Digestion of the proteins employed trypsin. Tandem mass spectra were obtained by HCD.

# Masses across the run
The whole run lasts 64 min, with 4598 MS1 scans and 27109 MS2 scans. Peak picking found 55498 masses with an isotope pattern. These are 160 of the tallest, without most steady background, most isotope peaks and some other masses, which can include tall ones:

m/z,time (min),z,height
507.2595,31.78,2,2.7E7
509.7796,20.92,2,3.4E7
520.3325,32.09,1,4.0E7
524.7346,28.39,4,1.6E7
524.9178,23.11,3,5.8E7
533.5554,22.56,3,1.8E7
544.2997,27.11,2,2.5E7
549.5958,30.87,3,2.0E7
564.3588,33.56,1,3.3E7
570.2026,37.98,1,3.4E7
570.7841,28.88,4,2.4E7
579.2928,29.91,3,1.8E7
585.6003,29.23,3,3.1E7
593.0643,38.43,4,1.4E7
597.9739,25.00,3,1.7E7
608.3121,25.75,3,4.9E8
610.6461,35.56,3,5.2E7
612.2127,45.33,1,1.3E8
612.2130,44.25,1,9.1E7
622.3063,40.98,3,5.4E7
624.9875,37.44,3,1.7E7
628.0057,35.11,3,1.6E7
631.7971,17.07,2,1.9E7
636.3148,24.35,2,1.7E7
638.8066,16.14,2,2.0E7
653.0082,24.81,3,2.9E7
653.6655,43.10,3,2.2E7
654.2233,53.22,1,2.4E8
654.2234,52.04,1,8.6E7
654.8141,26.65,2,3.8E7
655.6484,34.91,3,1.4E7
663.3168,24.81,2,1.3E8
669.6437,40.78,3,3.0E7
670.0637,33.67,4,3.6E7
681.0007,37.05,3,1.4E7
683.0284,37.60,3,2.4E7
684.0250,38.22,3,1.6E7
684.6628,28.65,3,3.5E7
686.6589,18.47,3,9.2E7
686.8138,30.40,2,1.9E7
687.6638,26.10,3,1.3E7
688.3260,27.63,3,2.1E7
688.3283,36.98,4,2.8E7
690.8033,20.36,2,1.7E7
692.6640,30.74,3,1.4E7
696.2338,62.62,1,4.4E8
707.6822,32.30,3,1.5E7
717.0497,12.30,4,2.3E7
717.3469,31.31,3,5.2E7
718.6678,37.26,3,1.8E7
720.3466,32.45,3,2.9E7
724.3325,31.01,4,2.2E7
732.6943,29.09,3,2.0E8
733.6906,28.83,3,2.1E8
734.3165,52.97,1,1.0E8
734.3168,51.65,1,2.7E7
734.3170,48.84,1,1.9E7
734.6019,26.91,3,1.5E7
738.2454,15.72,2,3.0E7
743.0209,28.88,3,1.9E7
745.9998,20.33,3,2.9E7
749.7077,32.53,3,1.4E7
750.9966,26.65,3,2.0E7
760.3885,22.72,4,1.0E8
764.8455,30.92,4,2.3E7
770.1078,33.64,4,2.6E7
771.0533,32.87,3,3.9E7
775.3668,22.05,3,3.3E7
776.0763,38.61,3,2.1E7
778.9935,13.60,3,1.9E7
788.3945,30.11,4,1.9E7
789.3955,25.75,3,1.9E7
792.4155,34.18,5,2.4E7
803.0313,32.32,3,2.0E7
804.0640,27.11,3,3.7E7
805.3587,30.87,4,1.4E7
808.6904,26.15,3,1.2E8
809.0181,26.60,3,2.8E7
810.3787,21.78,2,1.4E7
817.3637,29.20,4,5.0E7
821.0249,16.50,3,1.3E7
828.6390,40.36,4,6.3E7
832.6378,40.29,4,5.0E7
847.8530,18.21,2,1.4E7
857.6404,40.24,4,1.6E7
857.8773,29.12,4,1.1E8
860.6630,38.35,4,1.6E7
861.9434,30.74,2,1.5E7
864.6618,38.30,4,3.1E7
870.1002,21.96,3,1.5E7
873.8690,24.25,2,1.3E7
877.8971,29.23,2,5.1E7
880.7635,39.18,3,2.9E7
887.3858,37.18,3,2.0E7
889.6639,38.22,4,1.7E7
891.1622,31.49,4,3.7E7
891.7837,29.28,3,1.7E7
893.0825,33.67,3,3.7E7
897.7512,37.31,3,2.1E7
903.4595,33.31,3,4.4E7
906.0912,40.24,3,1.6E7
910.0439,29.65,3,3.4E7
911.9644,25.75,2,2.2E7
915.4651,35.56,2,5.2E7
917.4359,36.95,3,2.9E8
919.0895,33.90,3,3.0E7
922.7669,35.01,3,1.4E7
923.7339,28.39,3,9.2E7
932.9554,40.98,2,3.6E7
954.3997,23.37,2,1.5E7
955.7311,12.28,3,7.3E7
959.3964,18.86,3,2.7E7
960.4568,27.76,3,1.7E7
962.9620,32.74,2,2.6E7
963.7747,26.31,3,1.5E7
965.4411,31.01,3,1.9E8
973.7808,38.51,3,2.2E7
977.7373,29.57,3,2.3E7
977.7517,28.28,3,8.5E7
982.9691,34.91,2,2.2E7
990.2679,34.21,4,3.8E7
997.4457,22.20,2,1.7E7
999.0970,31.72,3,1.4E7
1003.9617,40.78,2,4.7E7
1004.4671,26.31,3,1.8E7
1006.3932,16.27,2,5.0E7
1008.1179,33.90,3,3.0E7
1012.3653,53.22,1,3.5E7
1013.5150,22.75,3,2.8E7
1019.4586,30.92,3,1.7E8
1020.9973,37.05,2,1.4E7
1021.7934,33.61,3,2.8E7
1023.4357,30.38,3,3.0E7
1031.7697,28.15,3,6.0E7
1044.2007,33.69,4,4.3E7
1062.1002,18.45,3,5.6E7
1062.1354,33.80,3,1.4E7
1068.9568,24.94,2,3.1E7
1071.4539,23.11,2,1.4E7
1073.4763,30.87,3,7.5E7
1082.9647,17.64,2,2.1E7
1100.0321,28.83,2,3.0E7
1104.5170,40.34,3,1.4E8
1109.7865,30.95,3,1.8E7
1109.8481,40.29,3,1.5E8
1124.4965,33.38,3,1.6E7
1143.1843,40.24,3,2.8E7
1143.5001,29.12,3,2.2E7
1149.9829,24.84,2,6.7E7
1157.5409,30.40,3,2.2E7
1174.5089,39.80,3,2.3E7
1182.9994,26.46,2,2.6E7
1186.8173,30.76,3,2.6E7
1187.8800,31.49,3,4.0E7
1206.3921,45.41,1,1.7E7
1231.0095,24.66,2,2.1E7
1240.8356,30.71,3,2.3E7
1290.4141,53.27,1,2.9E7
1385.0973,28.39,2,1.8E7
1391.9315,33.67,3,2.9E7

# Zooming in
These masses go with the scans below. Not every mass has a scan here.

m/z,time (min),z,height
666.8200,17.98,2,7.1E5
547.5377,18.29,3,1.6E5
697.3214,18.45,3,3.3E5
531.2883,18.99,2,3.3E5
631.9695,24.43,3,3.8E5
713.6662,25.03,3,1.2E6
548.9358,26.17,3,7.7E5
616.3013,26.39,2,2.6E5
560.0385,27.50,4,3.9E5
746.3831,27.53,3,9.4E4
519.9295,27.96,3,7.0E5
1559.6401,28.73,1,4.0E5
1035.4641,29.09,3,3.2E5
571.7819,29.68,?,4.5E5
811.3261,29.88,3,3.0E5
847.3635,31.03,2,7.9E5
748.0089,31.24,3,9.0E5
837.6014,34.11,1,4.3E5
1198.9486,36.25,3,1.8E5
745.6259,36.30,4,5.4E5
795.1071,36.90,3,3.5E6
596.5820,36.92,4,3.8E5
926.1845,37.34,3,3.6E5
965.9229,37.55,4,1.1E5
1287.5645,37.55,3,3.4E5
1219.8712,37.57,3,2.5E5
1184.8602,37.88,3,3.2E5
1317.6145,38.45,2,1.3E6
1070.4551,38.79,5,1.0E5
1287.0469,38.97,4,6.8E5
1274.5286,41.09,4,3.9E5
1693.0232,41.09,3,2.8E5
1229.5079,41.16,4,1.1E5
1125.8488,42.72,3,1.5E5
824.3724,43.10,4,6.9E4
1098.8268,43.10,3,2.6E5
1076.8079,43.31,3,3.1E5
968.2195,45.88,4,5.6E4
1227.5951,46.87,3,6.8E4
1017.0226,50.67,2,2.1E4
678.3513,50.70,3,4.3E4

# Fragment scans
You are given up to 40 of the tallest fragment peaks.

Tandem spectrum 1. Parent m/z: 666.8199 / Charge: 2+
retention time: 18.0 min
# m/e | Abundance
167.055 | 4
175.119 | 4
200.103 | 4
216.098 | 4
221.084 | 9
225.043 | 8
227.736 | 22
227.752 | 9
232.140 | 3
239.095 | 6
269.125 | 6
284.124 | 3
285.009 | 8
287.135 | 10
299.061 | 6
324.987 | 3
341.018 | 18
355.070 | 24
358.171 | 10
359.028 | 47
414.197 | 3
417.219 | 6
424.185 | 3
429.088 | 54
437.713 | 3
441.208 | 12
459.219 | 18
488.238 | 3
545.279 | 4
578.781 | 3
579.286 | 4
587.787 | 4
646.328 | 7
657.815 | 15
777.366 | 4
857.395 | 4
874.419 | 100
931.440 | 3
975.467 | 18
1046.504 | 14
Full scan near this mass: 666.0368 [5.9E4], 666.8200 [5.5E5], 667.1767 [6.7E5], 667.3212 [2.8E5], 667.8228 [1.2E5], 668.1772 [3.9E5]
Assignment: ASQATPMTQGQGR
Certainty: 99%
Other possibilities: n/a
Interpreted peaks: 175.12 -> y1 | 200.10 -> int(QA) | 216.10 -> int(SQ) | 232.14 -> y2 | 269.13 -> b3-18 | 287.14 -> b3 | 358.17 -> b4 | 417.22 -> y4 | 437.71 -> y8^2 | 441.21 -> b5-18 | 459.22 -> b5 | 488.24 -> y9^2 | 545.28 -> y5 | 578.78 -> y11-18^2 | 579.29 -> y11-18^2 M+1 | 587.79 -> y11^2 | 646.33 -> y6 | 657.82 -> precursor-18^2 | 777.37 -> y7 | 857.40 -> y8-17 | 874.42 -> y8 | 975.47 -> y9 | 1046.50 -> y10

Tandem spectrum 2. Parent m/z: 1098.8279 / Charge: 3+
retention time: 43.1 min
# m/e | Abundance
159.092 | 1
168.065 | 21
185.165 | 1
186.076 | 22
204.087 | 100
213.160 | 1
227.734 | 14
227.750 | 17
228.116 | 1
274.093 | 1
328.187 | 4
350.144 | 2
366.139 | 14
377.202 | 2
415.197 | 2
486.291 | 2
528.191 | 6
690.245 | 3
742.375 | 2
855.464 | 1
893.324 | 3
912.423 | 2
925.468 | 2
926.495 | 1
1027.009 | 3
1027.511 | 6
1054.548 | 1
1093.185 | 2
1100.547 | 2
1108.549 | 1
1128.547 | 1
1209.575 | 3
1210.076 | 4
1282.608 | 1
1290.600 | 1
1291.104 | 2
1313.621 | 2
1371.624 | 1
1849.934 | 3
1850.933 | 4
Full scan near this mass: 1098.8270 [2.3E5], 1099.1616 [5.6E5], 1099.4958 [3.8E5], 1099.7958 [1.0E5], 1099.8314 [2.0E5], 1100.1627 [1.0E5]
Assignment: VIDLWDLAQSANFTEK carrying about 1445 Da of N-glycan of unsettled composition
Certainty: 90%
Other possibilities: n/a
Interpreted peaks: 159.09 -> W immonium | 168.07 -> HexNAc-2H2O oxonium | 185.17 -> a2 | 186.08 -> HexNAc-H2O oxonium | 204.09 -> HexNAc oxonium | 213.16 -> b2 | 328.19 -> b3 | 366.14 -> HexHexNAc oxonium | 377.20 -> y3 | 415.20 -> int(DLW) | 528.19 -> Hex2HexNAc oxonium | 742.38 -> b6 | 855.46 -> b7 | 925.47 -> Y0^2 | 926.50 -> b8 | 1027.01 -> Y1^2 | 1027.51 -> Y1^2 M+1 | 1054.55 -> b9 | 1108.55 -> y10 | 1128.55 -> Y2^2 | 1209.58 -> Y3^2 | 1210.08 -> Y3^2 M+1 | 1290.60 -> Y4^2 | 1291.10 -> Y4^2 M+1 | 1371.62 -> Y5^2 | 1849.93 -> Y0 | 1850.93 -> Y0 M+1

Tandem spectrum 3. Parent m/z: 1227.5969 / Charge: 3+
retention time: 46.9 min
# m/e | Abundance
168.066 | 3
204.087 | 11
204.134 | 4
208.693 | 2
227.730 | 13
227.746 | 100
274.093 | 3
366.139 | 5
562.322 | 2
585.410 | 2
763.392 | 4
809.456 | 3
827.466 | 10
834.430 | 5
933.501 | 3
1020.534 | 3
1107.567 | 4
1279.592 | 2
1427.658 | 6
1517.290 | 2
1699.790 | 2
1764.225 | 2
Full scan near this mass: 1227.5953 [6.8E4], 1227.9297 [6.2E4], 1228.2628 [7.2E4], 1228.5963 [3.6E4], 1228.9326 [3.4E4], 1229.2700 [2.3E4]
Assignment: LWAETLLPEDC[Carbamidomethyl]LLGEQIC[Carbamidomethyl]ETTTSSVASNLSSAGK
Certainty: 90%
Other possibilities: n/a
Interpreted peaks: 204.13 -> y2 | 562.32 -> y6 | 763.39 -> y8 | 809.46 -> b7-18 | 827.47 -> b7 | 834.43 -> y9 | 933.50 -> y10 | 1020.53 -> y11 | 1107.57 -> y12 | 1427.66 -> y27^2 | 1699.79 -> y17

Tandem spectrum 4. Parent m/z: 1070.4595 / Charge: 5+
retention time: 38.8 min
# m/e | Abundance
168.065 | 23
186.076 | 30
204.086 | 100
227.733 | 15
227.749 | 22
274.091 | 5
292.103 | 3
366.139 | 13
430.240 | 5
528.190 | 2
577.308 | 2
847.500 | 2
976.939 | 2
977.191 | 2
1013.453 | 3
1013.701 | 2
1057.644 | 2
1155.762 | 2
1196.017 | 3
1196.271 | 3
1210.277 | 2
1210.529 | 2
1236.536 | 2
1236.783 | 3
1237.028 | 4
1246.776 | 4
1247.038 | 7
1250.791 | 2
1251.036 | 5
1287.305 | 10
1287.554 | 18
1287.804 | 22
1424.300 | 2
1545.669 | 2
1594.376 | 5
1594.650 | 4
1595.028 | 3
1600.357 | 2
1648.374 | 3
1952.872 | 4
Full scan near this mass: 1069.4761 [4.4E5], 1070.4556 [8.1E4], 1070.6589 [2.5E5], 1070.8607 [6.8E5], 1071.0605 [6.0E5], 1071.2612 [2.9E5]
Assignment: no peptide assigned

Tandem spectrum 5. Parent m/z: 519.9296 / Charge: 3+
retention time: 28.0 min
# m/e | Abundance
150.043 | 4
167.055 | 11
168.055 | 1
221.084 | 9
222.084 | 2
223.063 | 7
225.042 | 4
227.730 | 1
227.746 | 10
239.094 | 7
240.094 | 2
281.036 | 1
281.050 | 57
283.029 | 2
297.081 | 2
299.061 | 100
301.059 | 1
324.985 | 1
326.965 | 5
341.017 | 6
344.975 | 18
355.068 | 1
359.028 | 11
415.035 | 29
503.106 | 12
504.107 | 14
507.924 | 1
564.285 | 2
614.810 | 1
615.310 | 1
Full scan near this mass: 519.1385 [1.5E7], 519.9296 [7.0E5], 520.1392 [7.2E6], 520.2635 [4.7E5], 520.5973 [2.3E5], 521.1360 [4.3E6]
Assignment: ESLTEVSETVAQHK
Certainty: 60%
Other possibilities: n/a
Interpreted peaks: 564.29 -> y10^2 | 614.81 -> y11^2 | 615.31 -> y11^2 M+1

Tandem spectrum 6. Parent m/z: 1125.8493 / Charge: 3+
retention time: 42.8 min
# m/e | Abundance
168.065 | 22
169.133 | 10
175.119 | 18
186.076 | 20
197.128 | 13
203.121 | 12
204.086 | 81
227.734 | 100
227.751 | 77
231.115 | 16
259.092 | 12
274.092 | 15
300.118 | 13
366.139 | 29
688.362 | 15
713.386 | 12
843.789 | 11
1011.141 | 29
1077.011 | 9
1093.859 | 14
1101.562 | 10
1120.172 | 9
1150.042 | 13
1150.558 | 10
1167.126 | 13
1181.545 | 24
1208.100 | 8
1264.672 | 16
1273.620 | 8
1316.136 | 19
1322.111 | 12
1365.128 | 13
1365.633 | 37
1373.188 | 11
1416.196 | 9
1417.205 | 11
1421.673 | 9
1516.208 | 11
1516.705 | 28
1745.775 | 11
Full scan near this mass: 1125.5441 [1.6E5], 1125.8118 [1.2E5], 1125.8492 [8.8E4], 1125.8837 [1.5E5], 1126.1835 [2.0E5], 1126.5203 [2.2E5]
Assignment: STEESLSEDVFTESELS[Phospho]PIREELPSSELR
Certainty: 65%
Other possibilities: STEESLSEDVFTES[Phospho]ELSPIREELPSSELR (confidence 15%)
The doubt is over which residue is modified.
Interpreted peaks under the best match: 175.12 -> y1 | 300.12 -> b3-18 | 688.36 -> y6 | 713.39 -> y12^2 | 1120.17 -> precursor-17^3 | 1150.04 -> y19^2 | 1208.10 -> y21-98^2 | 1316.14 -> y23-98^2 | 1365.13 -> y23^2 | 1365.63 -> y23^2 M+1 | 1416.20 -> y25-98^2 | 1421.67 -> y24^2

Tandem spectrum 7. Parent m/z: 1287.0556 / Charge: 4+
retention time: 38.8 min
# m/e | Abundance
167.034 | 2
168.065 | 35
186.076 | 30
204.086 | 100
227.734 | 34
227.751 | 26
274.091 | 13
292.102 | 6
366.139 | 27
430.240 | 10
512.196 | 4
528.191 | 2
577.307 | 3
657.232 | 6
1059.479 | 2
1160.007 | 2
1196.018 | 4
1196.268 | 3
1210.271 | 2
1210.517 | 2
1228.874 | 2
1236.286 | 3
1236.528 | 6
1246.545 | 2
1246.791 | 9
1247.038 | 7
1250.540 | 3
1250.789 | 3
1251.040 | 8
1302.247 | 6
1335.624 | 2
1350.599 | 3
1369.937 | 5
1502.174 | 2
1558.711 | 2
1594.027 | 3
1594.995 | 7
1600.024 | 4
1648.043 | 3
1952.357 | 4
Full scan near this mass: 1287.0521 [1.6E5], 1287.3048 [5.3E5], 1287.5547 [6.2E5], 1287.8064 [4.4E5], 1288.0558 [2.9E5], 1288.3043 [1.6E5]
Assignment: no peptide assigned

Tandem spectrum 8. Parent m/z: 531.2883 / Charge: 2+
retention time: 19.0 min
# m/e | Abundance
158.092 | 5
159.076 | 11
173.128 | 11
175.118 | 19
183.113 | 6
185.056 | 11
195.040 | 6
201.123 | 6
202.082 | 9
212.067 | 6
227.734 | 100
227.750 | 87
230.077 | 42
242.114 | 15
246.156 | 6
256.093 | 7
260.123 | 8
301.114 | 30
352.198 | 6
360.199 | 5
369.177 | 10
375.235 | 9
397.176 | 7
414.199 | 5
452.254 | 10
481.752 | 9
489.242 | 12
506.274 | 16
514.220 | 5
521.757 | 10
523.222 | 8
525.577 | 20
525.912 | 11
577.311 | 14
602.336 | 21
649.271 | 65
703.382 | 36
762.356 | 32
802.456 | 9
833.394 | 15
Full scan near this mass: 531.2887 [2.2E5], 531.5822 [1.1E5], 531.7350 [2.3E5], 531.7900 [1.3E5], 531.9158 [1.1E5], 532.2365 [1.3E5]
Assignment: no confident match
Some peaks fit a peptide that may have been co-isolated: DNALC[Carbamidomethyl]ENAR (2+), giving 175.12 -> y1 | 230.08 -> b2 | 246.16 -> y2 | 301.11 -> b3 | 360.20 -> y3 | 414.20 -> b4 | 489.24 -> y4 | 649.27 -> y5 | 762.36 -> y6 | 833.39 -> y7

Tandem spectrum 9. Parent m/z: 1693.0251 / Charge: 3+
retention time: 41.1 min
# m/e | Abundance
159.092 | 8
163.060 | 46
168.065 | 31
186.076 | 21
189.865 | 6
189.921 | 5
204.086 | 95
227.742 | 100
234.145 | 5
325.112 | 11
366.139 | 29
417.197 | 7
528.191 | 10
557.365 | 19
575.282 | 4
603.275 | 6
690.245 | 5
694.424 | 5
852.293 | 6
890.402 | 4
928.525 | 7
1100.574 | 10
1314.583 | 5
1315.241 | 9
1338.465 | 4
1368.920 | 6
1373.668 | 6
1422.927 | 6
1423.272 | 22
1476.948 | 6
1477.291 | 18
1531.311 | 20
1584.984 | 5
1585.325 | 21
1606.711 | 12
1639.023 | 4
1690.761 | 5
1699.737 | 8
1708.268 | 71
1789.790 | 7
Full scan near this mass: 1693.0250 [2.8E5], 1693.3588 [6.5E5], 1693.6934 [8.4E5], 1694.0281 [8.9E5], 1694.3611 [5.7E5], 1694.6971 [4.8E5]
Assignment: no reliable match

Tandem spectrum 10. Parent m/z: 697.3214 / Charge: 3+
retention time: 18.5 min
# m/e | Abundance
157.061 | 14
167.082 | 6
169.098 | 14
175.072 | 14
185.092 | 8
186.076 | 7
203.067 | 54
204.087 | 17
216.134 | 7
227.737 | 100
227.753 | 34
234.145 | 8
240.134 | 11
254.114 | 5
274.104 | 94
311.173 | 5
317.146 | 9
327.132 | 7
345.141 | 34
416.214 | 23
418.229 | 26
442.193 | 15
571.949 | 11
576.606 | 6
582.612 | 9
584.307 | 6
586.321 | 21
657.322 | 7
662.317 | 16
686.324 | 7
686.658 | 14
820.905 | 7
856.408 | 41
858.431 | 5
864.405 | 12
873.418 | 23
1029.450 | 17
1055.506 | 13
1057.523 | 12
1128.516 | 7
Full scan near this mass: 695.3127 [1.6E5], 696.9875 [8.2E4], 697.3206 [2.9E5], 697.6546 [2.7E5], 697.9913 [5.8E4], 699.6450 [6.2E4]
Assignment: unknown

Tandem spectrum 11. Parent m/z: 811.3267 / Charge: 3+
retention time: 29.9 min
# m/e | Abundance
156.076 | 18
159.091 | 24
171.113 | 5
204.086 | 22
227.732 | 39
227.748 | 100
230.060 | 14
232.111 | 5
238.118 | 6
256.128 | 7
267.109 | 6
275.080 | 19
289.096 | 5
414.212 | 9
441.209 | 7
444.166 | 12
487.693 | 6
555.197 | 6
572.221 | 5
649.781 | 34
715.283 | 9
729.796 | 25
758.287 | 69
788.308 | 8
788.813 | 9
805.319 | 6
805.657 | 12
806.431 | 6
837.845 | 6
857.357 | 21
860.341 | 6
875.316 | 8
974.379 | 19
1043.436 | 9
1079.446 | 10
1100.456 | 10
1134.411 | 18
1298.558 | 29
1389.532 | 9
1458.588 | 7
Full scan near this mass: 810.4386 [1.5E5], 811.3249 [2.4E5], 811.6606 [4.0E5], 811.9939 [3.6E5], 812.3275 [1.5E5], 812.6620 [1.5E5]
Assignment: C[Carbamidomethyl]NPGTGQC[Carbamidomethyl]VC[Carbamidomethyl]PTGWVGEQC[Carbamidomethyl]QH
Certainty: 99%
Other possibilities: n/a
Interpreted peaks: 156.08 -> y1 | 159.09 -> W immonium | 238.12 -> int(PGT-18) | 256.13 -> int(PGT) | 267.11 -> y2-17 | 275.08 -> b2 | 289.10 -> int(QC[Carbamidomethyl]) | 441.21 -> int(PGTGQ) | 444.17 -> y3 | 555.20 -> y4-17 | 572.22 -> y4 | 649.78 -> y11^2 | 715.28 -> b7 | 729.80 -> y12^2 | 758.29 -> y6 | 805.32 -> precursor-18^3 | 805.66 -> precursor-18^3 M+1 | 857.36 -> y7 | 875.32 -> b8 | 974.38 -> b9 | 1043.44 -> y8 | 1079.45 -> y19^2 | 1100.46 -> y9 | 1134.41 -> b10 | 1298.56 -> y11 | 1389.53 -> b13 | 1458.59 -> y12

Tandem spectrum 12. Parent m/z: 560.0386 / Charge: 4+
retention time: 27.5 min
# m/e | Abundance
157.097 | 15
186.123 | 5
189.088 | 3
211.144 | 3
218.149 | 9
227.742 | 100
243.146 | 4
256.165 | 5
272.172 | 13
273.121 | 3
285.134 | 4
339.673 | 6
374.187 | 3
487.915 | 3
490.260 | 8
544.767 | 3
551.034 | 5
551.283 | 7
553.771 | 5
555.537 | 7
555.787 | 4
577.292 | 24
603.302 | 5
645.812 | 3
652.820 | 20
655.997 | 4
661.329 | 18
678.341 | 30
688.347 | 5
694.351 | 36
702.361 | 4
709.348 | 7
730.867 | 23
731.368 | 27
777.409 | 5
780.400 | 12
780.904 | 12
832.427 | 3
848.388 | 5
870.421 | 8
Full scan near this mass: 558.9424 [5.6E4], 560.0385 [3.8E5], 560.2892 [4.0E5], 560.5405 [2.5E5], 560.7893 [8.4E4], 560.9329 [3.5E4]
Assignment: GVVGGKMDENRFVAVTSSNAAK
Certainty: 90%
Other possibilities: n/a
Interpreted peaks: 157.10 -> b2 | 186.12 -> int(GK) | 189.09 -> int(TS) | 218.15 -> y2 | 243.15 -> int(GGK) | 256.17 -> b3 | 273.12 -> int(SNA) | 339.67 -> y7^2 | 374.19 -> int(GGKM) | 490.26 -> y5 | 555.54 -> precursor-18^4 | 555.79 -> precursor-18^4 M+1 | 577.29 -> y6 | 645.81 -> b12^2 | 661.33 -> y19^3 | 678.34 -> y7 | 694.35 -> y20^3 | 730.87 -> b14^2 | 731.37 -> b14^2 M+1 | 777.41 -> y8 | 780.40 -> b15^2 | 780.90 -> b15^2 M+1 | 870.42 -> y16^2

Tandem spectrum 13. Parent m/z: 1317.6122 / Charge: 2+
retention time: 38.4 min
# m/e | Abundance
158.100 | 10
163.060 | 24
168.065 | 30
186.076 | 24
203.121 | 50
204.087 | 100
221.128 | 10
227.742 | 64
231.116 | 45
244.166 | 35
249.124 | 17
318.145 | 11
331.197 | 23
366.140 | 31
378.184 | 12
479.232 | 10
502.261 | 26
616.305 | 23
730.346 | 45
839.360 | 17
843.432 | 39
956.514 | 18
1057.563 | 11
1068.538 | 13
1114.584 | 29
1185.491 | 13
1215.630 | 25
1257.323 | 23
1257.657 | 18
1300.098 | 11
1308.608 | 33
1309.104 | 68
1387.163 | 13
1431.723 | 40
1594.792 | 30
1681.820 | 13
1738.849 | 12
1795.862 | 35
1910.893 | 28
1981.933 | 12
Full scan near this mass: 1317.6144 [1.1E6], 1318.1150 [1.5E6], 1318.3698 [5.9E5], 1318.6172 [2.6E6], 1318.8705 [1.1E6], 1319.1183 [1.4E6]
Assignment: FTVQM[Oxidation]TDGGTREIGSALTRMC[Carbamidomethyl]MR
Certainty: 60%
Other possibilities: n/a
Interpreted peaks: 221.13 -> a2 | 231.12 -> b2-18 | 249.12 -> b2 | 839.36 -> b7 | 1308.61 -> precursor-18^2 | 1309.10 -> precursor-17^2 | 1681.82 -> y14 | 1738.85 -> y15 | 1795.86 -> y16 | 1910.89 -> y17

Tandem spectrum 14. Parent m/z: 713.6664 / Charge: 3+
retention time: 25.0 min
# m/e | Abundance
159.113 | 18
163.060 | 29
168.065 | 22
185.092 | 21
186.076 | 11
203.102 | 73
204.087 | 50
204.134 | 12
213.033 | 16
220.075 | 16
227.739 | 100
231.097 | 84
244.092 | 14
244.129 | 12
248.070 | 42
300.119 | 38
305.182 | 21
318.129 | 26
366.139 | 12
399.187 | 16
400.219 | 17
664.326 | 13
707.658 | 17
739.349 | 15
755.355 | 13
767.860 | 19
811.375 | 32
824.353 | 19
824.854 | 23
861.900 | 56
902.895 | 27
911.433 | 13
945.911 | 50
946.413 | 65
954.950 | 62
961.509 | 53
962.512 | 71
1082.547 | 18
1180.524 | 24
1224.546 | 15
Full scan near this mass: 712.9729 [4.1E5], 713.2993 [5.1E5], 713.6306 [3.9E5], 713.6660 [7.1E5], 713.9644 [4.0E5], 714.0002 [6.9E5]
Assignment: TESVTSGPLSPEGSPSKS[Phospho]PSK
Certainty: 50%
Other possibilities: TESVTSGPLSPEGSPSKSPS[Phospho]K (confidence 25%); TESVTSGPLSPEGS[Phospho]PSKSPSK (confidence 10%)
The doubt is over which residue is modified.
Interpreted peaks under the best match: 185.09 -> int(SP) | 203.10 -> a2 | 231.10 -> b2 | 300.12 -> b3-18 | 318.13 -> b3 | 399.19 -> b4-18 | 400.22 -> y4-98 | 707.66 -> precursor-18^3 | 739.35 -> y14^2 | 767.86 -> y15^2 | 811.38 -> y16^2 | 861.90 -> y17^2 | 911.43 -> y18^2 | 954.95 -> y19^2 | 1082.55 -> y11-98 | 1180.52 -> y11

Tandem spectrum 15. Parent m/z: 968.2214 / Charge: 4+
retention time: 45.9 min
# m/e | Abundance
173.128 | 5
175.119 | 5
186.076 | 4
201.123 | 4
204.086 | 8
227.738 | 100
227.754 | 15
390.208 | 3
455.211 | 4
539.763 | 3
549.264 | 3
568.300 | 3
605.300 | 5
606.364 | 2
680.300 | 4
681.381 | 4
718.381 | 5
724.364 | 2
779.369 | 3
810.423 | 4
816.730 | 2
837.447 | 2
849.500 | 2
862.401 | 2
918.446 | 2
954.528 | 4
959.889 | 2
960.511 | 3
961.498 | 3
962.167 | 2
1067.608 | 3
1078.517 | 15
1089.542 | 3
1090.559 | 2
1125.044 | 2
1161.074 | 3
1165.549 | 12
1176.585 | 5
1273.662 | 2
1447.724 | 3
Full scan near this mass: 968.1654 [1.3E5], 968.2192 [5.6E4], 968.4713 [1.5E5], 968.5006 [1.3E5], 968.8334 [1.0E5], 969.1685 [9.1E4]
Assignment: DPLELLEGGGQGAGGAQADVGSQDLSTGLSELEINTSQR
Certainty: 90%
Other possibilities: n/a
Interpreted peaks: 175.12 -> y1 | 390.21 -> y3 | 455.21 -> b4 | 568.30 -> b5 | 605.30 -> y5 | 681.38 -> b6 | 718.38 -> y6 | 724.36 -> y13^2 | 810.42 -> b7 | 960.51 -> y8 | 1089.54 -> y9 | 1125.04 -> y21^2 | 1176.59 -> y10 | 1447.72 -> y13

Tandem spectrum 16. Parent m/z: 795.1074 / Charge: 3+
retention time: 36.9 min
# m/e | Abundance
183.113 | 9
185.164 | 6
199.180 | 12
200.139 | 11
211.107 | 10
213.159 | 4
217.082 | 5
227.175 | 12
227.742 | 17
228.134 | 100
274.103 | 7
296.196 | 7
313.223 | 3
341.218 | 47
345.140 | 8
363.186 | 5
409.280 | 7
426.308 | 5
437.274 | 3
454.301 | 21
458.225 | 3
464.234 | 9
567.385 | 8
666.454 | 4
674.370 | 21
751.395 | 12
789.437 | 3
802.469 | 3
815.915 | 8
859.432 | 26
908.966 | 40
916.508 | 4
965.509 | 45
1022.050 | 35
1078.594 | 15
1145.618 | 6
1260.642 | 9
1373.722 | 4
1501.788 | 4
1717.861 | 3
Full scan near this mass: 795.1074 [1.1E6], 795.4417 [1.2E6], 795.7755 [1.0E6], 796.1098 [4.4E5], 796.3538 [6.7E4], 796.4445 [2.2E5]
Assignment: LNIIIVSEGAIDTQNKPITSEK
Certainty: 99%
Other possibilities: n/a
Interpreted peaks: 185.16 -> int(IV-28) | 199.18 -> int(II-28) | 200.14 -> a2 | 211.11 -> b2-17 | 213.16 -> int(IV) | 217.08 -> int(SE) | 227.18 -> int(II) | 228.13 -> b2 | 274.10 -> int(SEG) | 313.22 -> a3 | 341.22 -> b3 | 345.14 -> int(DTQ) | 363.19 -> y3 | 426.31 -> a4 | 437.27 -> b4-17 | 454.30 -> b4 | 458.23 -> int(IDTQ) | 464.23 -> y4 | 567.39 -> b5 | 666.45 -> b6 | 674.37 -> y6 | 751.40 -> y14^2 | 789.44 -> precursor-17^3 | 802.47 -> y7 | 815.92 -> y15^2 | 859.43 -> y16^2 | 908.97 -> y17^2 | 916.51 -> y8 | 965.51 -> y18^2 | 1022.05 -> y19^2 | 1078.59 -> y20^2 | 1145.62 -> y10 | 1260.64 -> y11 | 1373.72 -> y12 | 1501.79 -> y14 | 1717.86 -> y16

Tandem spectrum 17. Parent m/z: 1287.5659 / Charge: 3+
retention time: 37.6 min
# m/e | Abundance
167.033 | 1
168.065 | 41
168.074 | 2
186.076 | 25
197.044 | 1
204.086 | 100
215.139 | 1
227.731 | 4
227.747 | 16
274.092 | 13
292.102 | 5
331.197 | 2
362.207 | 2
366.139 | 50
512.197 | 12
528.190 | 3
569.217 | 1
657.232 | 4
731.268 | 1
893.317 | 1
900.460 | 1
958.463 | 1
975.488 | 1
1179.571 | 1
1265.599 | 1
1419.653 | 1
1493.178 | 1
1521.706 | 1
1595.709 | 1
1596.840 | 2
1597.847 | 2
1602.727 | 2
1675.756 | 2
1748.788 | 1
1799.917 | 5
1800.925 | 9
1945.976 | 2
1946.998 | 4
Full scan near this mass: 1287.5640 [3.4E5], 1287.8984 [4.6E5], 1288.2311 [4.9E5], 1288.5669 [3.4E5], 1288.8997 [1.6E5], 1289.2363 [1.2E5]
Assignment: TLFLFPN[Glycan:HexNAc5Hex5Fuc1NeuAc1]QTGFPSK selected as M+1
Certainty: 90%
Other possibilities: n/a
Interpreted peaks: 168.07 -> HexNAc-2H2O oxonium | 186.08 -> HexNAc-H2O oxonium | 204.09 -> HexNAc oxonium | 215.14 -> b2 | 274.09 -> NeuAc-H2O oxonium | 292.10 -> NeuAc oxonium | 331.20 -> y3 | 362.21 -> b3 | 366.14 -> HexHexNAc oxonium | 512.20 -> HexHexNAcFuc oxonium | 528.19 -> Hex2HexNAc oxonium | 657.23 -> HexHexNAcNeuAc oxonium | 900.46 -> Y1^2 | 958.46 -> y9-17 | 975.49 -> y9 | 1596.84 -> Y0 | 1597.85 -> Y0 M+1 | 1799.92 -> Y1 | 1800.93 -> Y1 M+1 | 1945.98 -> Y1+Fuc

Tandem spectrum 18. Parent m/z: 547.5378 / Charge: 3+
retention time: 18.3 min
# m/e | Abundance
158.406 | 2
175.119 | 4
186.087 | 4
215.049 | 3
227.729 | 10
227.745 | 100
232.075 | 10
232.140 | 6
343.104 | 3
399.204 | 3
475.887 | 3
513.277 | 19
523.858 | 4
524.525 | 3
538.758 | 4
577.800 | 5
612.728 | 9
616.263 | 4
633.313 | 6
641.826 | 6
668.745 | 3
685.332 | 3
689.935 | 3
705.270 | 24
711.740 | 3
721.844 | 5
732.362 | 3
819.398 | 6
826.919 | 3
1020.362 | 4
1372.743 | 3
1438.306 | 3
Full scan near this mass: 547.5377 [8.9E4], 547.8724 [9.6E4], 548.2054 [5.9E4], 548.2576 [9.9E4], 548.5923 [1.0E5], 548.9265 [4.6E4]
Assignment: AC[Carbamidomethyl]GQGFC[Carbamidomethyl]DEC[Carbamidomethyl]SHGR
Certainty: 90%
Other possibilities: n/a
Interpreted peaks: 175.12 -> y1 | 232.08 -> b2 | 232.14 -> y2 | 523.86 -> y13^3 | 612.73 -> y10^2 | 616.26 -> y5 | 705.27 -> y12^2 | 1020.36 -> y8

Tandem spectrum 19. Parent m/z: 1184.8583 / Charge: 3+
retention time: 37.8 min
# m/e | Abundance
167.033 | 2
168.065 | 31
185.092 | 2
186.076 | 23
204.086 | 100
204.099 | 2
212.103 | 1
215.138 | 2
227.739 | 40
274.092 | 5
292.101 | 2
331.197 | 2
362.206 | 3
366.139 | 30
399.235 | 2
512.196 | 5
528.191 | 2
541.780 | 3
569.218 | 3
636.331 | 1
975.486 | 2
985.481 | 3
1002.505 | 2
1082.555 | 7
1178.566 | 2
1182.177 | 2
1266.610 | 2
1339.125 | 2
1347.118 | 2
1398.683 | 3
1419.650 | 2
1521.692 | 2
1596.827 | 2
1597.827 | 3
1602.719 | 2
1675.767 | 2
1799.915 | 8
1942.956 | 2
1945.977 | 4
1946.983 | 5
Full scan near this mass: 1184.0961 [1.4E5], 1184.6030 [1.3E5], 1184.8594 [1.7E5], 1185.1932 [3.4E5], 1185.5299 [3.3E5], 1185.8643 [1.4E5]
Assignment: TLFLFPNQTGFPSK with an N-glycan of about 1956 Da, composition not settled
Certainty: 90%
Other possibilities: n/a
Interpreted peaks: 168.07 -> HexNAc-2H2O oxonium | 185.09 -> int(PS) | 186.08 -> HexNAc-H2O oxonium | 204.09 -> HexNAc oxonium | 212.10 -> int(PN) | 215.14 -> b2 | 331.20 -> y3 | 362.21 -> b3 | 366.14 -> HexHexNAc oxonium | 512.20 -> HexHexNAcFuc oxonium | 528.19 -> Hex2HexNAc oxonium | 636.33 -> y6 | 975.49 -> y9 | 1596.83 -> Y0 | 1597.83 -> Y0 M+1 | 1799.92 -> Y1 | 1945.98 -> Y1+Fuc | 1946.98 -> Y1+Fuc M+1

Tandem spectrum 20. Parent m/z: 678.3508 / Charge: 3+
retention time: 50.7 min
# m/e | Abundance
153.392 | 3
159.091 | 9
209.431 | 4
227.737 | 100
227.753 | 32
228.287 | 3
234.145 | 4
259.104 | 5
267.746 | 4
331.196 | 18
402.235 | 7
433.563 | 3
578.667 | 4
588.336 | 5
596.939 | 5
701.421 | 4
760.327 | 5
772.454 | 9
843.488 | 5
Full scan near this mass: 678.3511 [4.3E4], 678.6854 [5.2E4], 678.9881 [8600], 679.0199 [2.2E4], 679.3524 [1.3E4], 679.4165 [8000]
Assignment: DSWNSGIISVMAALSVAPSK
Certainty: 90%
Other possibilities: n/a
Interpreted peaks: 159.09 -> W immonium | 234.15 -> y2 | 259.10 -> int(NSG) | 331.20 -> y3 | 402.24 -> y4 | 588.34 -> y6 | 701.42 -> y7 | 760.33 -> b7 | 772.45 -> y8 | 843.49 -> y9

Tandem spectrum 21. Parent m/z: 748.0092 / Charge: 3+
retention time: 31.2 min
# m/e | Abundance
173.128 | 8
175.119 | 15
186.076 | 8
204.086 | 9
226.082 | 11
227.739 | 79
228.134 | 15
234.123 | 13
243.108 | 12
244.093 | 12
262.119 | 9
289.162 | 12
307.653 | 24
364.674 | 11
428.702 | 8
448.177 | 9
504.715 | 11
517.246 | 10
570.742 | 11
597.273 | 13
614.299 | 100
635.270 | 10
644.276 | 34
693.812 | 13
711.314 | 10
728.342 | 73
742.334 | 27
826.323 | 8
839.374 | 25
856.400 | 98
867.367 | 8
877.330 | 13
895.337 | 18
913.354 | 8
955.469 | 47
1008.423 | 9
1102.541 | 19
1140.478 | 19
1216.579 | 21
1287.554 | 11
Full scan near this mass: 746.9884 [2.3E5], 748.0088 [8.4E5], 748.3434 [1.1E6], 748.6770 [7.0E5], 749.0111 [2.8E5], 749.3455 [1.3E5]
Assignment: QDSSTGSYSINFVQNPNNNR
Certainty: 99%
Other possibilities: n/a
Interpreted peaks: 175.12 -> y1 | 226.08 -> b2-18 | 228.13 -> int(IN) | 234.12 -> int(NF-28) | 243.11 -> int(QN) | 244.09 -> b2 | 262.12 -> int(NF) | 289.16 -> y2 | 307.65 -> y5^2 | 364.67 -> y6^2 | 428.70 -> y7^2 | 517.25 -> y4 | 597.27 -> y5-17 | 614.30 -> y5 | 711.31 -> y6-17 | 728.34 -> y6 | 742.33 -> precursor-17^3 | 826.32 -> b8 | 839.37 -> y7-17 | 856.40 -> y7 | 895.34 -> b9-18 | 913.35 -> b9 | 955.47 -> y8 | 1008.42 -> b10-18 | 1102.54 -> y9 | 1140.48 -> b11 | 1216.58 -> y10 | 1287.55 -> b12

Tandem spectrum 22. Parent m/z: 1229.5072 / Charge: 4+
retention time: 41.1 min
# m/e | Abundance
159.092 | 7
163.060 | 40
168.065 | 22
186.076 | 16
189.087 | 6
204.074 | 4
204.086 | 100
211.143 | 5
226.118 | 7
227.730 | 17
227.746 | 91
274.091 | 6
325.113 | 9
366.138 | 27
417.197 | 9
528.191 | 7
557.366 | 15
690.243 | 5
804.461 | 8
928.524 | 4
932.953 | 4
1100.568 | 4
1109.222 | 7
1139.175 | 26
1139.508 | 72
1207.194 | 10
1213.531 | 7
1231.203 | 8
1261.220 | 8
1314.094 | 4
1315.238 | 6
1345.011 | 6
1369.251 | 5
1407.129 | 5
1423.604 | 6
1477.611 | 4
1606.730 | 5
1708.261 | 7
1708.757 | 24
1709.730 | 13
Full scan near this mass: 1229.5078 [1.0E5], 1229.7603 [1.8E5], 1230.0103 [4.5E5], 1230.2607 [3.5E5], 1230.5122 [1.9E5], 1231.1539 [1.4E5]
Assignment: no reliable match

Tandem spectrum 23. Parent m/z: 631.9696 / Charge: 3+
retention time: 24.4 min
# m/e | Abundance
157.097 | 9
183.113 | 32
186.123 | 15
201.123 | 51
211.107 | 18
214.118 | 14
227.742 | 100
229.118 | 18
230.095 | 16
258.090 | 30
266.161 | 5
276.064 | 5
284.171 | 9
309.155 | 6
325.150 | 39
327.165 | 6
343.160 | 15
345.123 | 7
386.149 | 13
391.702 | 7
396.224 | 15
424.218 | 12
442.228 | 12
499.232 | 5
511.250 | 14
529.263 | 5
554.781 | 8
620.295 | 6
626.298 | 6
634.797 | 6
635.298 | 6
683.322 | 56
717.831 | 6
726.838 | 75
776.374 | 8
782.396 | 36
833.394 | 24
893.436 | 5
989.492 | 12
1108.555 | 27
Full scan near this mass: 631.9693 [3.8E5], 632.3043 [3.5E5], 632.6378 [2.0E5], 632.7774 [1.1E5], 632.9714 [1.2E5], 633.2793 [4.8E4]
Assignment: EVNVSPC[Carbamidomethyl]PTQPC[Carbamidomethyl]QLHK
Certainty: 99%
Other possibilities: n/a
Interpreted peaks: 186.12 -> int(VN-28) | 201.12 -> a2 | 211.11 -> b2-18 | 214.12 -> int(VN) | 229.12 -> b2 | 230.10 -> int(PC[Carbamidomethyl]-28) | 258.09 -> int(PC[Carbamidomethyl]) | 266.16 -> y2-18 | 284.17 -> y2 | 309.16 -> int(PTQ-18) | 325.15 -> b3-18 | 327.17 -> int(PTQ) | 343.16 -> b3 | 345.12 -> int(SPC[Carbamidomethyl]) | 386.15 -> int(QPC[Carbamidomethyl]) | 391.70 -> y6^2 | 424.22 -> b4-18 | 442.23 -> b4 | 499.23 -> int(PC[Carbamidomethyl]QL) | 511.25 -> b5-18 | 529.26 -> b5 | 554.78 -> y9^2 | 626.30 -> precursor-17^3 | 634.80 -> y10^2 | 635.30 -> y10^2 M+1 | 683.32 -> y11^2 | 717.83 -> y12-18^2 | 726.84 -> y12^2 | 776.37 -> y13^2 | 782.40 -> y6 | 833.39 -> y14^2 | 893.44 -> y7-17 | 1108.56 -> y9

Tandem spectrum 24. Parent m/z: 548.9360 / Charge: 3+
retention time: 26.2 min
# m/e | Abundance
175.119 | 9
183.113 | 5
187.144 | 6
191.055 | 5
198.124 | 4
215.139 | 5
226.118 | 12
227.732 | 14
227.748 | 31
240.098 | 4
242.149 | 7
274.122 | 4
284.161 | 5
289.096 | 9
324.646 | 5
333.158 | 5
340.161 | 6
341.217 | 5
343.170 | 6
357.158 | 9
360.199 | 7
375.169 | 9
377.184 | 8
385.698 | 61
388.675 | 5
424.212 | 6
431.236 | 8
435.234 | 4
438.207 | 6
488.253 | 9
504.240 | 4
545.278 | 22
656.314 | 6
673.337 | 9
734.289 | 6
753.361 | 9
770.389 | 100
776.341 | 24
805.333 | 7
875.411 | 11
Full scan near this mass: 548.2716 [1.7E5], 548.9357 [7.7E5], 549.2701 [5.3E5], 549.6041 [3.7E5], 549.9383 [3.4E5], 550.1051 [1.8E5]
Assignment: ITC[Carbamidomethyl]LC[Carbamidomethyl]QVPQNAANR
Certainty: 99%
Other possibilities: n/a
Interpreted peaks: 175.12 -> y1 | 187.14 -> a2 | 198.12 -> int(PQ-28) | 215.14 -> b2 | 226.12 -> int(PQ) | 274.12 -> int(C[Carbamidomethyl]L) | 289.10 -> int(C[Carbamidomethyl]Q) | 340.16 -> int(PQN) | 343.17 -> y3-17 | 357.16 -> b3-18 | 360.20 -> y3 | 375.17 -> b3 | 377.18 -> y7-17^2 | 385.70 -> y7^2 | 424.21 -> y11^3 | 431.24 -> y4 | 435.23 -> y8^2 | 488.25 -> b4 | 545.28 -> y5 | 656.31 -> y6-17 | 673.34 -> y6 | 753.36 -> y7-17 | 770.39 -> y7 | 776.34 -> b6 | 875.41 -> b7

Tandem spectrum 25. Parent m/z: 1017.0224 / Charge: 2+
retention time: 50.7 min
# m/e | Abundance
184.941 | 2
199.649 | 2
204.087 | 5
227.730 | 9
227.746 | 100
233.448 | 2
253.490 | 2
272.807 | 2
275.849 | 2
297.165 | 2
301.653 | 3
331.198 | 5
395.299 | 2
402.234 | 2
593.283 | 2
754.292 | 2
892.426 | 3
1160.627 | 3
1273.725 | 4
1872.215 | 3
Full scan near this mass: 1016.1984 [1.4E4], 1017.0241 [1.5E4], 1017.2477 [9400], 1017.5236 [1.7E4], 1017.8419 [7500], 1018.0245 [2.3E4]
Assignment: DSWNSGIISVMAALSVAPSK
Certainty: 60%
Other possibilities: n/a
Interpreted peaks: 331.20 -> y3 | 402.23 -> y4 | 1160.63 -> y12 | 1273.73 -> y13

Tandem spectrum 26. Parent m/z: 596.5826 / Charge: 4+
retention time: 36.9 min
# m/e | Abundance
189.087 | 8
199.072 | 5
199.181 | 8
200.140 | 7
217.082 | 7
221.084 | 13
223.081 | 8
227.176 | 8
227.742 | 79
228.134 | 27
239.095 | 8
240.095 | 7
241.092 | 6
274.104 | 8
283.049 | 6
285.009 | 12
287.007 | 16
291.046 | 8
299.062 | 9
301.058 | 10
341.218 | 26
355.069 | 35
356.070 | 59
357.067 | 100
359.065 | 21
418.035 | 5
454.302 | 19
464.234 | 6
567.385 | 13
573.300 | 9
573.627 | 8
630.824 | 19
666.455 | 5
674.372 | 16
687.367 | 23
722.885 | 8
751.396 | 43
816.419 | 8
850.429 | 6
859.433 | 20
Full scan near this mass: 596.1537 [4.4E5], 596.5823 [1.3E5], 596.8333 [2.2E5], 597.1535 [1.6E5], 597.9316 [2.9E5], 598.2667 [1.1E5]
The same neutral mass as scan 16, in a different charge state and at about the same time. The peaks in common include scan 16's b3, b4, b5, b6, y4, y6, y14^2 and y16^2.
Assignment: LNIIIVSEGAIDTQNKPITSEK
Certainty: 99%
Other possibilities: n/a
Interpreted peaks: 200.14 -> a2 | 228.13 -> b2 | 274.10 -> int(SEG) | 341.22 -> b3 | 454.30 -> b4 | 464.23 -> y4 | 567.39 -> b5 | 630.82 -> y11^2 | 666.46 -> b6 | 674.37 -> y6 | 687.37 -> y12^2 | 722.89 -> y13^2 | 751.40 -> y14^2 | 850.43 -> y16-18^2 | 859.43 -> y16^2

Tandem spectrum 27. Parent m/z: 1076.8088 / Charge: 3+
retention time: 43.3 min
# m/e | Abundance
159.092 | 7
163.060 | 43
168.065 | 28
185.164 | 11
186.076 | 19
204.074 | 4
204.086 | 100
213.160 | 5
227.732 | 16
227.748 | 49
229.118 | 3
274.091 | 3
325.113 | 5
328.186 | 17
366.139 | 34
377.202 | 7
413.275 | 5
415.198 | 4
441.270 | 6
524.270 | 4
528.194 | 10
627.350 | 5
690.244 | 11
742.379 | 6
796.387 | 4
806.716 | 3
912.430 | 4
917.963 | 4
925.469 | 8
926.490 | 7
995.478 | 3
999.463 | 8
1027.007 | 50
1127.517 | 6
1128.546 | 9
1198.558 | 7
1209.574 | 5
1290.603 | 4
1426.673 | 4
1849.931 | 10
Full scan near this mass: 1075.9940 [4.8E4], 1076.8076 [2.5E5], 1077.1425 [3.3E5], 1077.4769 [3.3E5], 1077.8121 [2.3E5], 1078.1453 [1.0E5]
Assignment: VIDLWDLAQSAN[Glycan:HexNAc2Hex6]FTEK
Certainty: 90%
Other possibilities: n/a
Interpreted peaks: 159.09 -> W immonium | 168.07 -> HexNAc-2H2O oxonium | 185.16 -> a2 | 186.08 -> HexNAc-H2O oxonium | 204.09 -> HexNAc oxonium | 213.16 -> b2 | 229.12 -> int(ID) | 328.19 -> b3 | 366.14 -> HexHexNAc oxonium | 377.20 -> y3 | 413.28 -> a4 | 415.20 -> int(DLW) | 441.27 -> b4 | 524.27 -> y4 | 528.19 -> Hex2HexNAc oxonium | 627.35 -> b5 | 742.38 -> b6 | 796.39 -> y7 | 806.72 -> Y3^3 | 925.47 -> Y0^2 | 926.49 -> b8 | 995.48 -> y9 | 1027.01 -> Y1^2 | 1128.55 -> Y2^2 | 1209.57 -> Y3^2 | 1290.60 -> Y4^2 | 1849.93 -> Y0

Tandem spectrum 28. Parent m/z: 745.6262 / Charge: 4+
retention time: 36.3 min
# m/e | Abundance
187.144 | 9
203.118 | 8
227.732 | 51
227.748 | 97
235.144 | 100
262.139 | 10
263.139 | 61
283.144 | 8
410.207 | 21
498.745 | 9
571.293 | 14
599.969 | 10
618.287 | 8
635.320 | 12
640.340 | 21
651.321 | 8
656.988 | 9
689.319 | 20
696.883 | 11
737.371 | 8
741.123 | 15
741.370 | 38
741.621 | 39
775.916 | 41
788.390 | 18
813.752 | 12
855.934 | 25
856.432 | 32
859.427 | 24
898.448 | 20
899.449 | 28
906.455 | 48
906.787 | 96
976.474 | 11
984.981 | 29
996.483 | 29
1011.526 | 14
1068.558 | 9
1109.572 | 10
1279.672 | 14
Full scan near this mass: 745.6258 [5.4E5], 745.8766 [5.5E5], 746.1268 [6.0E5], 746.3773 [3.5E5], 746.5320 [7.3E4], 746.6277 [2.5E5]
Assignment: VYFMKQTIGNSC[Carbamidomethyl]GTIGLIHAVANNQDK
Certainty: 99%
Other possibilities: n/a
Interpreted peaks: 235.14 -> a2 | 262.14 -> y2 | 263.14 -> b2 | 410.21 -> b3 | 498.75 -> y9^2 | 599.97 -> y17^3 | 618.29 -> y5 | 635.32 -> b11^2 | 640.34 -> y12^2 | 656.99 -> y19^3 | 689.32 -> y6 | 696.88 -> y13^2 | 741.12 -> precursor-18^4 | 741.37 -> precursor-17^4 | 741.62 -> precursor-17^4 M+1 | 775.92 -> y15^2 | 788.39 -> y7 | 813.75 -> y23^3 | 855.93 -> y16^2 | 856.43 -> y16^2 M+1 | 859.43 -> y8 | 898.45 -> b7 | 899.45 -> y17^2 | 906.46 -> y25^3 | 906.79 -> b25^3 | 976.47 -> y19-17^2 | 984.98 -> y19^2 | 996.48 -> y9 | 1011.53 -> b8 | 1068.56 -> b9 | 1109.57 -> y10 | 1279.67 -> y12

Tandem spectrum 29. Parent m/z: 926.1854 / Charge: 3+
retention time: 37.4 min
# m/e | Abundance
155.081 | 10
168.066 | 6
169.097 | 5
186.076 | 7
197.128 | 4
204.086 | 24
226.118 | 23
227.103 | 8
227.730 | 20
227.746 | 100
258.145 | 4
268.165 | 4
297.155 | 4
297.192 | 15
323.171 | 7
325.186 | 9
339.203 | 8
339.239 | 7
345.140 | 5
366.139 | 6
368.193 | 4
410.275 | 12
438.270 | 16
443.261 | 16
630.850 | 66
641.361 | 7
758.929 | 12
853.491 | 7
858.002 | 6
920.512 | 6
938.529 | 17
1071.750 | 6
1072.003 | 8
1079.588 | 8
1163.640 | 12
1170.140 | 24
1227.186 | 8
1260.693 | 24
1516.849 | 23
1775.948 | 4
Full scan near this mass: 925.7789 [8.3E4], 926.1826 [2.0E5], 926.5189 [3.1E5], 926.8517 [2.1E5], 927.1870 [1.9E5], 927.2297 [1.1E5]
Assignment: GPAVLPEPLKPQAAFPPQPSLPTPAQK
Certainty: 90%
Other possibilities: n/a
Interpreted peaks: 155.08 -> b2 | 169.10 -> int(PA) | 226.12 -> b3 | 227.10 -> int(PE) | 258.15 -> y2-17 | 268.17 -> int(PAV) | 297.16 -> int(PQA) | 297.19 -> a4 | 323.17 -> int(PPQ) | 325.19 -> b4 | 339.24 -> int(PLK) | 368.19 -> int(PQAA) | 410.28 -> a5 | 438.27 -> b5 | 443.26 -> y4 | 630.85 -> y12^2 | 641.36 -> y6 | 758.93 -> b15^2 | 920.51 -> precursor-17^3 | 938.53 -> y9 | 1163.64 -> y11 | 1170.14 -> y22^2 | 1260.69 -> y12 | 1516.85 -> b15

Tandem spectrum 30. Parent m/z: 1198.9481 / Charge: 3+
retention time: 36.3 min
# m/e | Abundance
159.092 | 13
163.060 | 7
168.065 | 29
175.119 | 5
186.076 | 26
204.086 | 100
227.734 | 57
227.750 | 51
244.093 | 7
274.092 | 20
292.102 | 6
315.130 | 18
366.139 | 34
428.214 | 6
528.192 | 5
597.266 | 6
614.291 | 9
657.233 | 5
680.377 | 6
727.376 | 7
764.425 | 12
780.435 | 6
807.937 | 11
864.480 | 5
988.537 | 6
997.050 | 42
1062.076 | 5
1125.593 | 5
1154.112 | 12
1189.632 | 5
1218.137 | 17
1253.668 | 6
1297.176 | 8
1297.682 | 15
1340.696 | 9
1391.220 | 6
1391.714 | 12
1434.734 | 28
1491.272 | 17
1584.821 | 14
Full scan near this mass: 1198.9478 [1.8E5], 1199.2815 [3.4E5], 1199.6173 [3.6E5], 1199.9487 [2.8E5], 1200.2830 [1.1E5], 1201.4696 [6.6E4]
Assignment: QDALWISTSSAGAGGAEPPALSPAPASPARPVSPAPGR
Certainty: 99%
Other possibilities: n/a
Interpreted peaks: 159.09 -> W immonium | 175.12 -> y1 | 244.09 -> b2 | 315.13 -> b3 | 428.21 -> b4 | 597.27 -> b5-17 | 614.29 -> b5 | 680.38 -> y14^2 | 727.38 -> b6 | 764.43 -> y16^2 | 780.44 -> y8 | 807.94 -> y17^2 | 864.48 -> y18^2 | 988.54 -> y21-17^2 | 997.05 -> y21^2 | 1125.59 -> y24^2 | 1154.11 -> y25^2 | 1189.63 -> y26^2 | 1218.14 -> y27^2 | 1253.67 -> y28^2 | 1297.18 -> y29^2 | 1297.68 -> y29^2 M+1 | 1340.70 -> y30^2 | 1391.22 -> y31^2 | 1391.71 -> y31^2 M+1 | 1434.73 -> y32^2 | 1491.27 -> y33^2

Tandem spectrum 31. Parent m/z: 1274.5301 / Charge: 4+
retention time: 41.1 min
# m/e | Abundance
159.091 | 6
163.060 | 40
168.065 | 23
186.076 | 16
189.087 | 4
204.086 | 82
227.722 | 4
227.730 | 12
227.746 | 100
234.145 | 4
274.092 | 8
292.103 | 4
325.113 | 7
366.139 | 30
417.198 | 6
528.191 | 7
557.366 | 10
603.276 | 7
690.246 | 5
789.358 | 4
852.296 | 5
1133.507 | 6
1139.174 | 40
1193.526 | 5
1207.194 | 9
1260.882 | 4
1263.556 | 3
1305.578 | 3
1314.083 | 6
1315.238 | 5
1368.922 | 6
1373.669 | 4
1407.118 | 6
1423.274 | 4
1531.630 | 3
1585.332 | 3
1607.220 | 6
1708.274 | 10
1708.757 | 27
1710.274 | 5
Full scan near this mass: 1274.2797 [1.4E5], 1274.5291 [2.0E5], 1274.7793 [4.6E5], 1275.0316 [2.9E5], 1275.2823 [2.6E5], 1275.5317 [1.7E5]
Assignment: TSLDWWTTDTC[Carbamidomethyl]NMINGTDGDSFHPLISK plus an N-glycan near 1882 Da; its composition is open, taking the precursor as the M+1 isotope peak
Certainty: 90%
Other possibilities: n/a
Interpreted peaks: 159.09 -> W immonium | 168.07 -> HexNAc-2H2O oxonium | 186.08 -> HexNAc-H2O oxonium | 189.09 -> b2 | 204.09 -> HexNAc oxonium | 234.15 -> y2 | 274.09 -> NeuAc-H2O oxonium | 292.10 -> NeuAc oxonium | 366.14 -> HexHexNAc oxonium | 417.20 -> b4 | 528.19 -> Hex2HexNAc oxonium | 557.37 -> y5 | 603.28 -> b5 | 789.36 -> b6 | 1139.17 -> Y1^3 | 1260.88 -> Y3^3 | 1305.58 -> y23^2 | 1368.92 -> Y5^3 | 1373.67 -> y13

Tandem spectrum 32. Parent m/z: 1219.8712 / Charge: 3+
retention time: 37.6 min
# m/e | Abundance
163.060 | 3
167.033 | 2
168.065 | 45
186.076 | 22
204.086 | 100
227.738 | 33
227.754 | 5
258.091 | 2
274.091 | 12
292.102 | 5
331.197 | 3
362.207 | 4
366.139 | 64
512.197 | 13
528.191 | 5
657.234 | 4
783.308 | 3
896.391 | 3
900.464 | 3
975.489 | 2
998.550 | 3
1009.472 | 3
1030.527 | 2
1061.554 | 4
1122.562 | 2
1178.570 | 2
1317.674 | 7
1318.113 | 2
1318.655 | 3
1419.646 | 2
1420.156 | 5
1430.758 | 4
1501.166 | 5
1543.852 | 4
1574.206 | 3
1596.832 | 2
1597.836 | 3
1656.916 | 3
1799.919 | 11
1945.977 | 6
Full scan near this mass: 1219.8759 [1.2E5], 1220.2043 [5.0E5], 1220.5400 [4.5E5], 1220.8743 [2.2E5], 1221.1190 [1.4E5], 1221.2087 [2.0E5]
Assignment: TLFLFPN[Glycan:HexNAc4Hex5Fuc1NeuAc1]QTGFPSK selected as M+1
Certainty: 90%
Other possibilities: n/a
Interpreted peaks: 168.07 -> HexNAc-2H2O oxonium | 186.08 -> HexNAc-H2O oxonium | 204.09 -> HexNAc oxonium | 274.09 -> NeuAc-H2O oxonium | 292.10 -> NeuAc oxonium | 331.20 -> y3 | 362.21 -> b3 | 366.14 -> HexHexNAc oxonium | 512.20 -> HexHexNAcFuc oxonium | 528.19 -> Hex2HexNAc oxonium | 657.23 -> HexHexNAcNeuAc oxonium | 900.46 -> Y1^2 | 975.49 -> y9 | 1122.56 -> y10 | 1596.83 -> Y0 | 1597.84 -> Y0 M+1 | 1799.92 -> Y1 | 1945.98 -> Y1+Fuc

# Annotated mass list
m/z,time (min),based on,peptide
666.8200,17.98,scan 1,ASQATPMTQGQGR
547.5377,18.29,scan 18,AC[Carbamidomethyl]GQGFC[Carbamidomethyl]DEC[Carbamidomethyl]SHGR
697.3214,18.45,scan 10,unknown
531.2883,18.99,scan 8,unknown
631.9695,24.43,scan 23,EVNVSPC[Carbamidomethyl]PTQPC[Carbamidomethyl]QLHK
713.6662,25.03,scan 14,TESVTSGPLSPEGSPSKS[Phospho]PSK (site uncertain)
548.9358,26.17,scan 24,ITC[Carbamidomethyl]LC[Carbamidomethyl]QVPQNAANR
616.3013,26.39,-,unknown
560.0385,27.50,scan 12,GVVGGKMDENRFVAVTSSNAAK
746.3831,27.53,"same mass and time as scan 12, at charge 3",GVVGGKMDENRFVAVTSSNAAK
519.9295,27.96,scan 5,ESLTEVSETVAQHK (uncertain)
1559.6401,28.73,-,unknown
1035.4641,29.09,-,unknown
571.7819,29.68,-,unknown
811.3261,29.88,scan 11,C[Carbamidomethyl]NPGTGQC[Carbamidomethyl]VC[Carbamidomethyl]PTGWVGEQC[Carbamidomethyl]QH
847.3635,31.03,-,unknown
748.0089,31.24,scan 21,QDSSTGSYSINFVQNPNNNR
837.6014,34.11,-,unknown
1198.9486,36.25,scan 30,QDALWISTSSAGAGGAEPPALSPAPASPARPVSPAPGR
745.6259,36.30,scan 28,VYFMKQTIGNSC[Carbamidomethyl]GTIGLIHAVANNQDK
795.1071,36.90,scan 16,LNIIIVSEGAIDTQNKPITSEK
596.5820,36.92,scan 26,LNIIIVSEGAIDTQNKPITSEK
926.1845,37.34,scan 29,GPAVLPEPLKPQAAFPPQPSLPTPAQK
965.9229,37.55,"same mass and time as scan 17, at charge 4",TLFLFPN[Glycan:HexNAc5Hex5Fuc1NeuAc1]QTGFPSK selected as M+1
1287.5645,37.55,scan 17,TLFLFPN[Glycan:HexNAc5Hex5Fuc1NeuAc1]QTGFPSK selected as M+1
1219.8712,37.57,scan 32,TLFLFPN[Glycan:HexNAc4Hex5Fuc1NeuAc1]QTGFPSK selected as M+1
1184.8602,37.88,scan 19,TLFLFPNQTGFPSK plus an N-glycan near 1956 Da; its composition is open
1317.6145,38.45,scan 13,FTVQM[Oxidation]TDGGTREIGSALTRMC[Carbamidomethyl]MR (uncertain)
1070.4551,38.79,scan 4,unknown
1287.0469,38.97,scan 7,unknown
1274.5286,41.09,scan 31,"TSLDWWTTDTC[Carbamidomethyl]NMINGTDGDSFHPLISK plus an N-glycan near 1882 Da; its composition is open, taking the precursor as the M+1 isotope peak"
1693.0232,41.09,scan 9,unknown
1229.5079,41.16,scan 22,unknown
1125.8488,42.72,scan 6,STEESLSEDVFTESELS[Phospho]PIREELPSSELR (uncertain)
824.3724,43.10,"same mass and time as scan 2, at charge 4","VIDLWDLAQSANFTEK with an N-glycan of about 1445 Da, composition not settled"
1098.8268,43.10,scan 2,"VIDLWDLAQSANFTEK, glycosylated (about 1445 Da of glycan, composition uncertain)"
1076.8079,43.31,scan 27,VIDLWDLAQSAN[Glycan:HexNAc2Hex6]FTEK
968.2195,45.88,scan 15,DPLELLEGGGQGAGGAQADVGSQDLSTGLSELEINTSQR
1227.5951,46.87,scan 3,LWAETLLPEDC[Carbamidomethyl]LLGEQIC[Carbamidomethyl]ETTTSSVASNLSSAGK
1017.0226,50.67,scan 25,DSWNSGIISVMAALSVAPSK (uncertain)
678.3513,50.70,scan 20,DSWNSGIISVMAALSVAPSK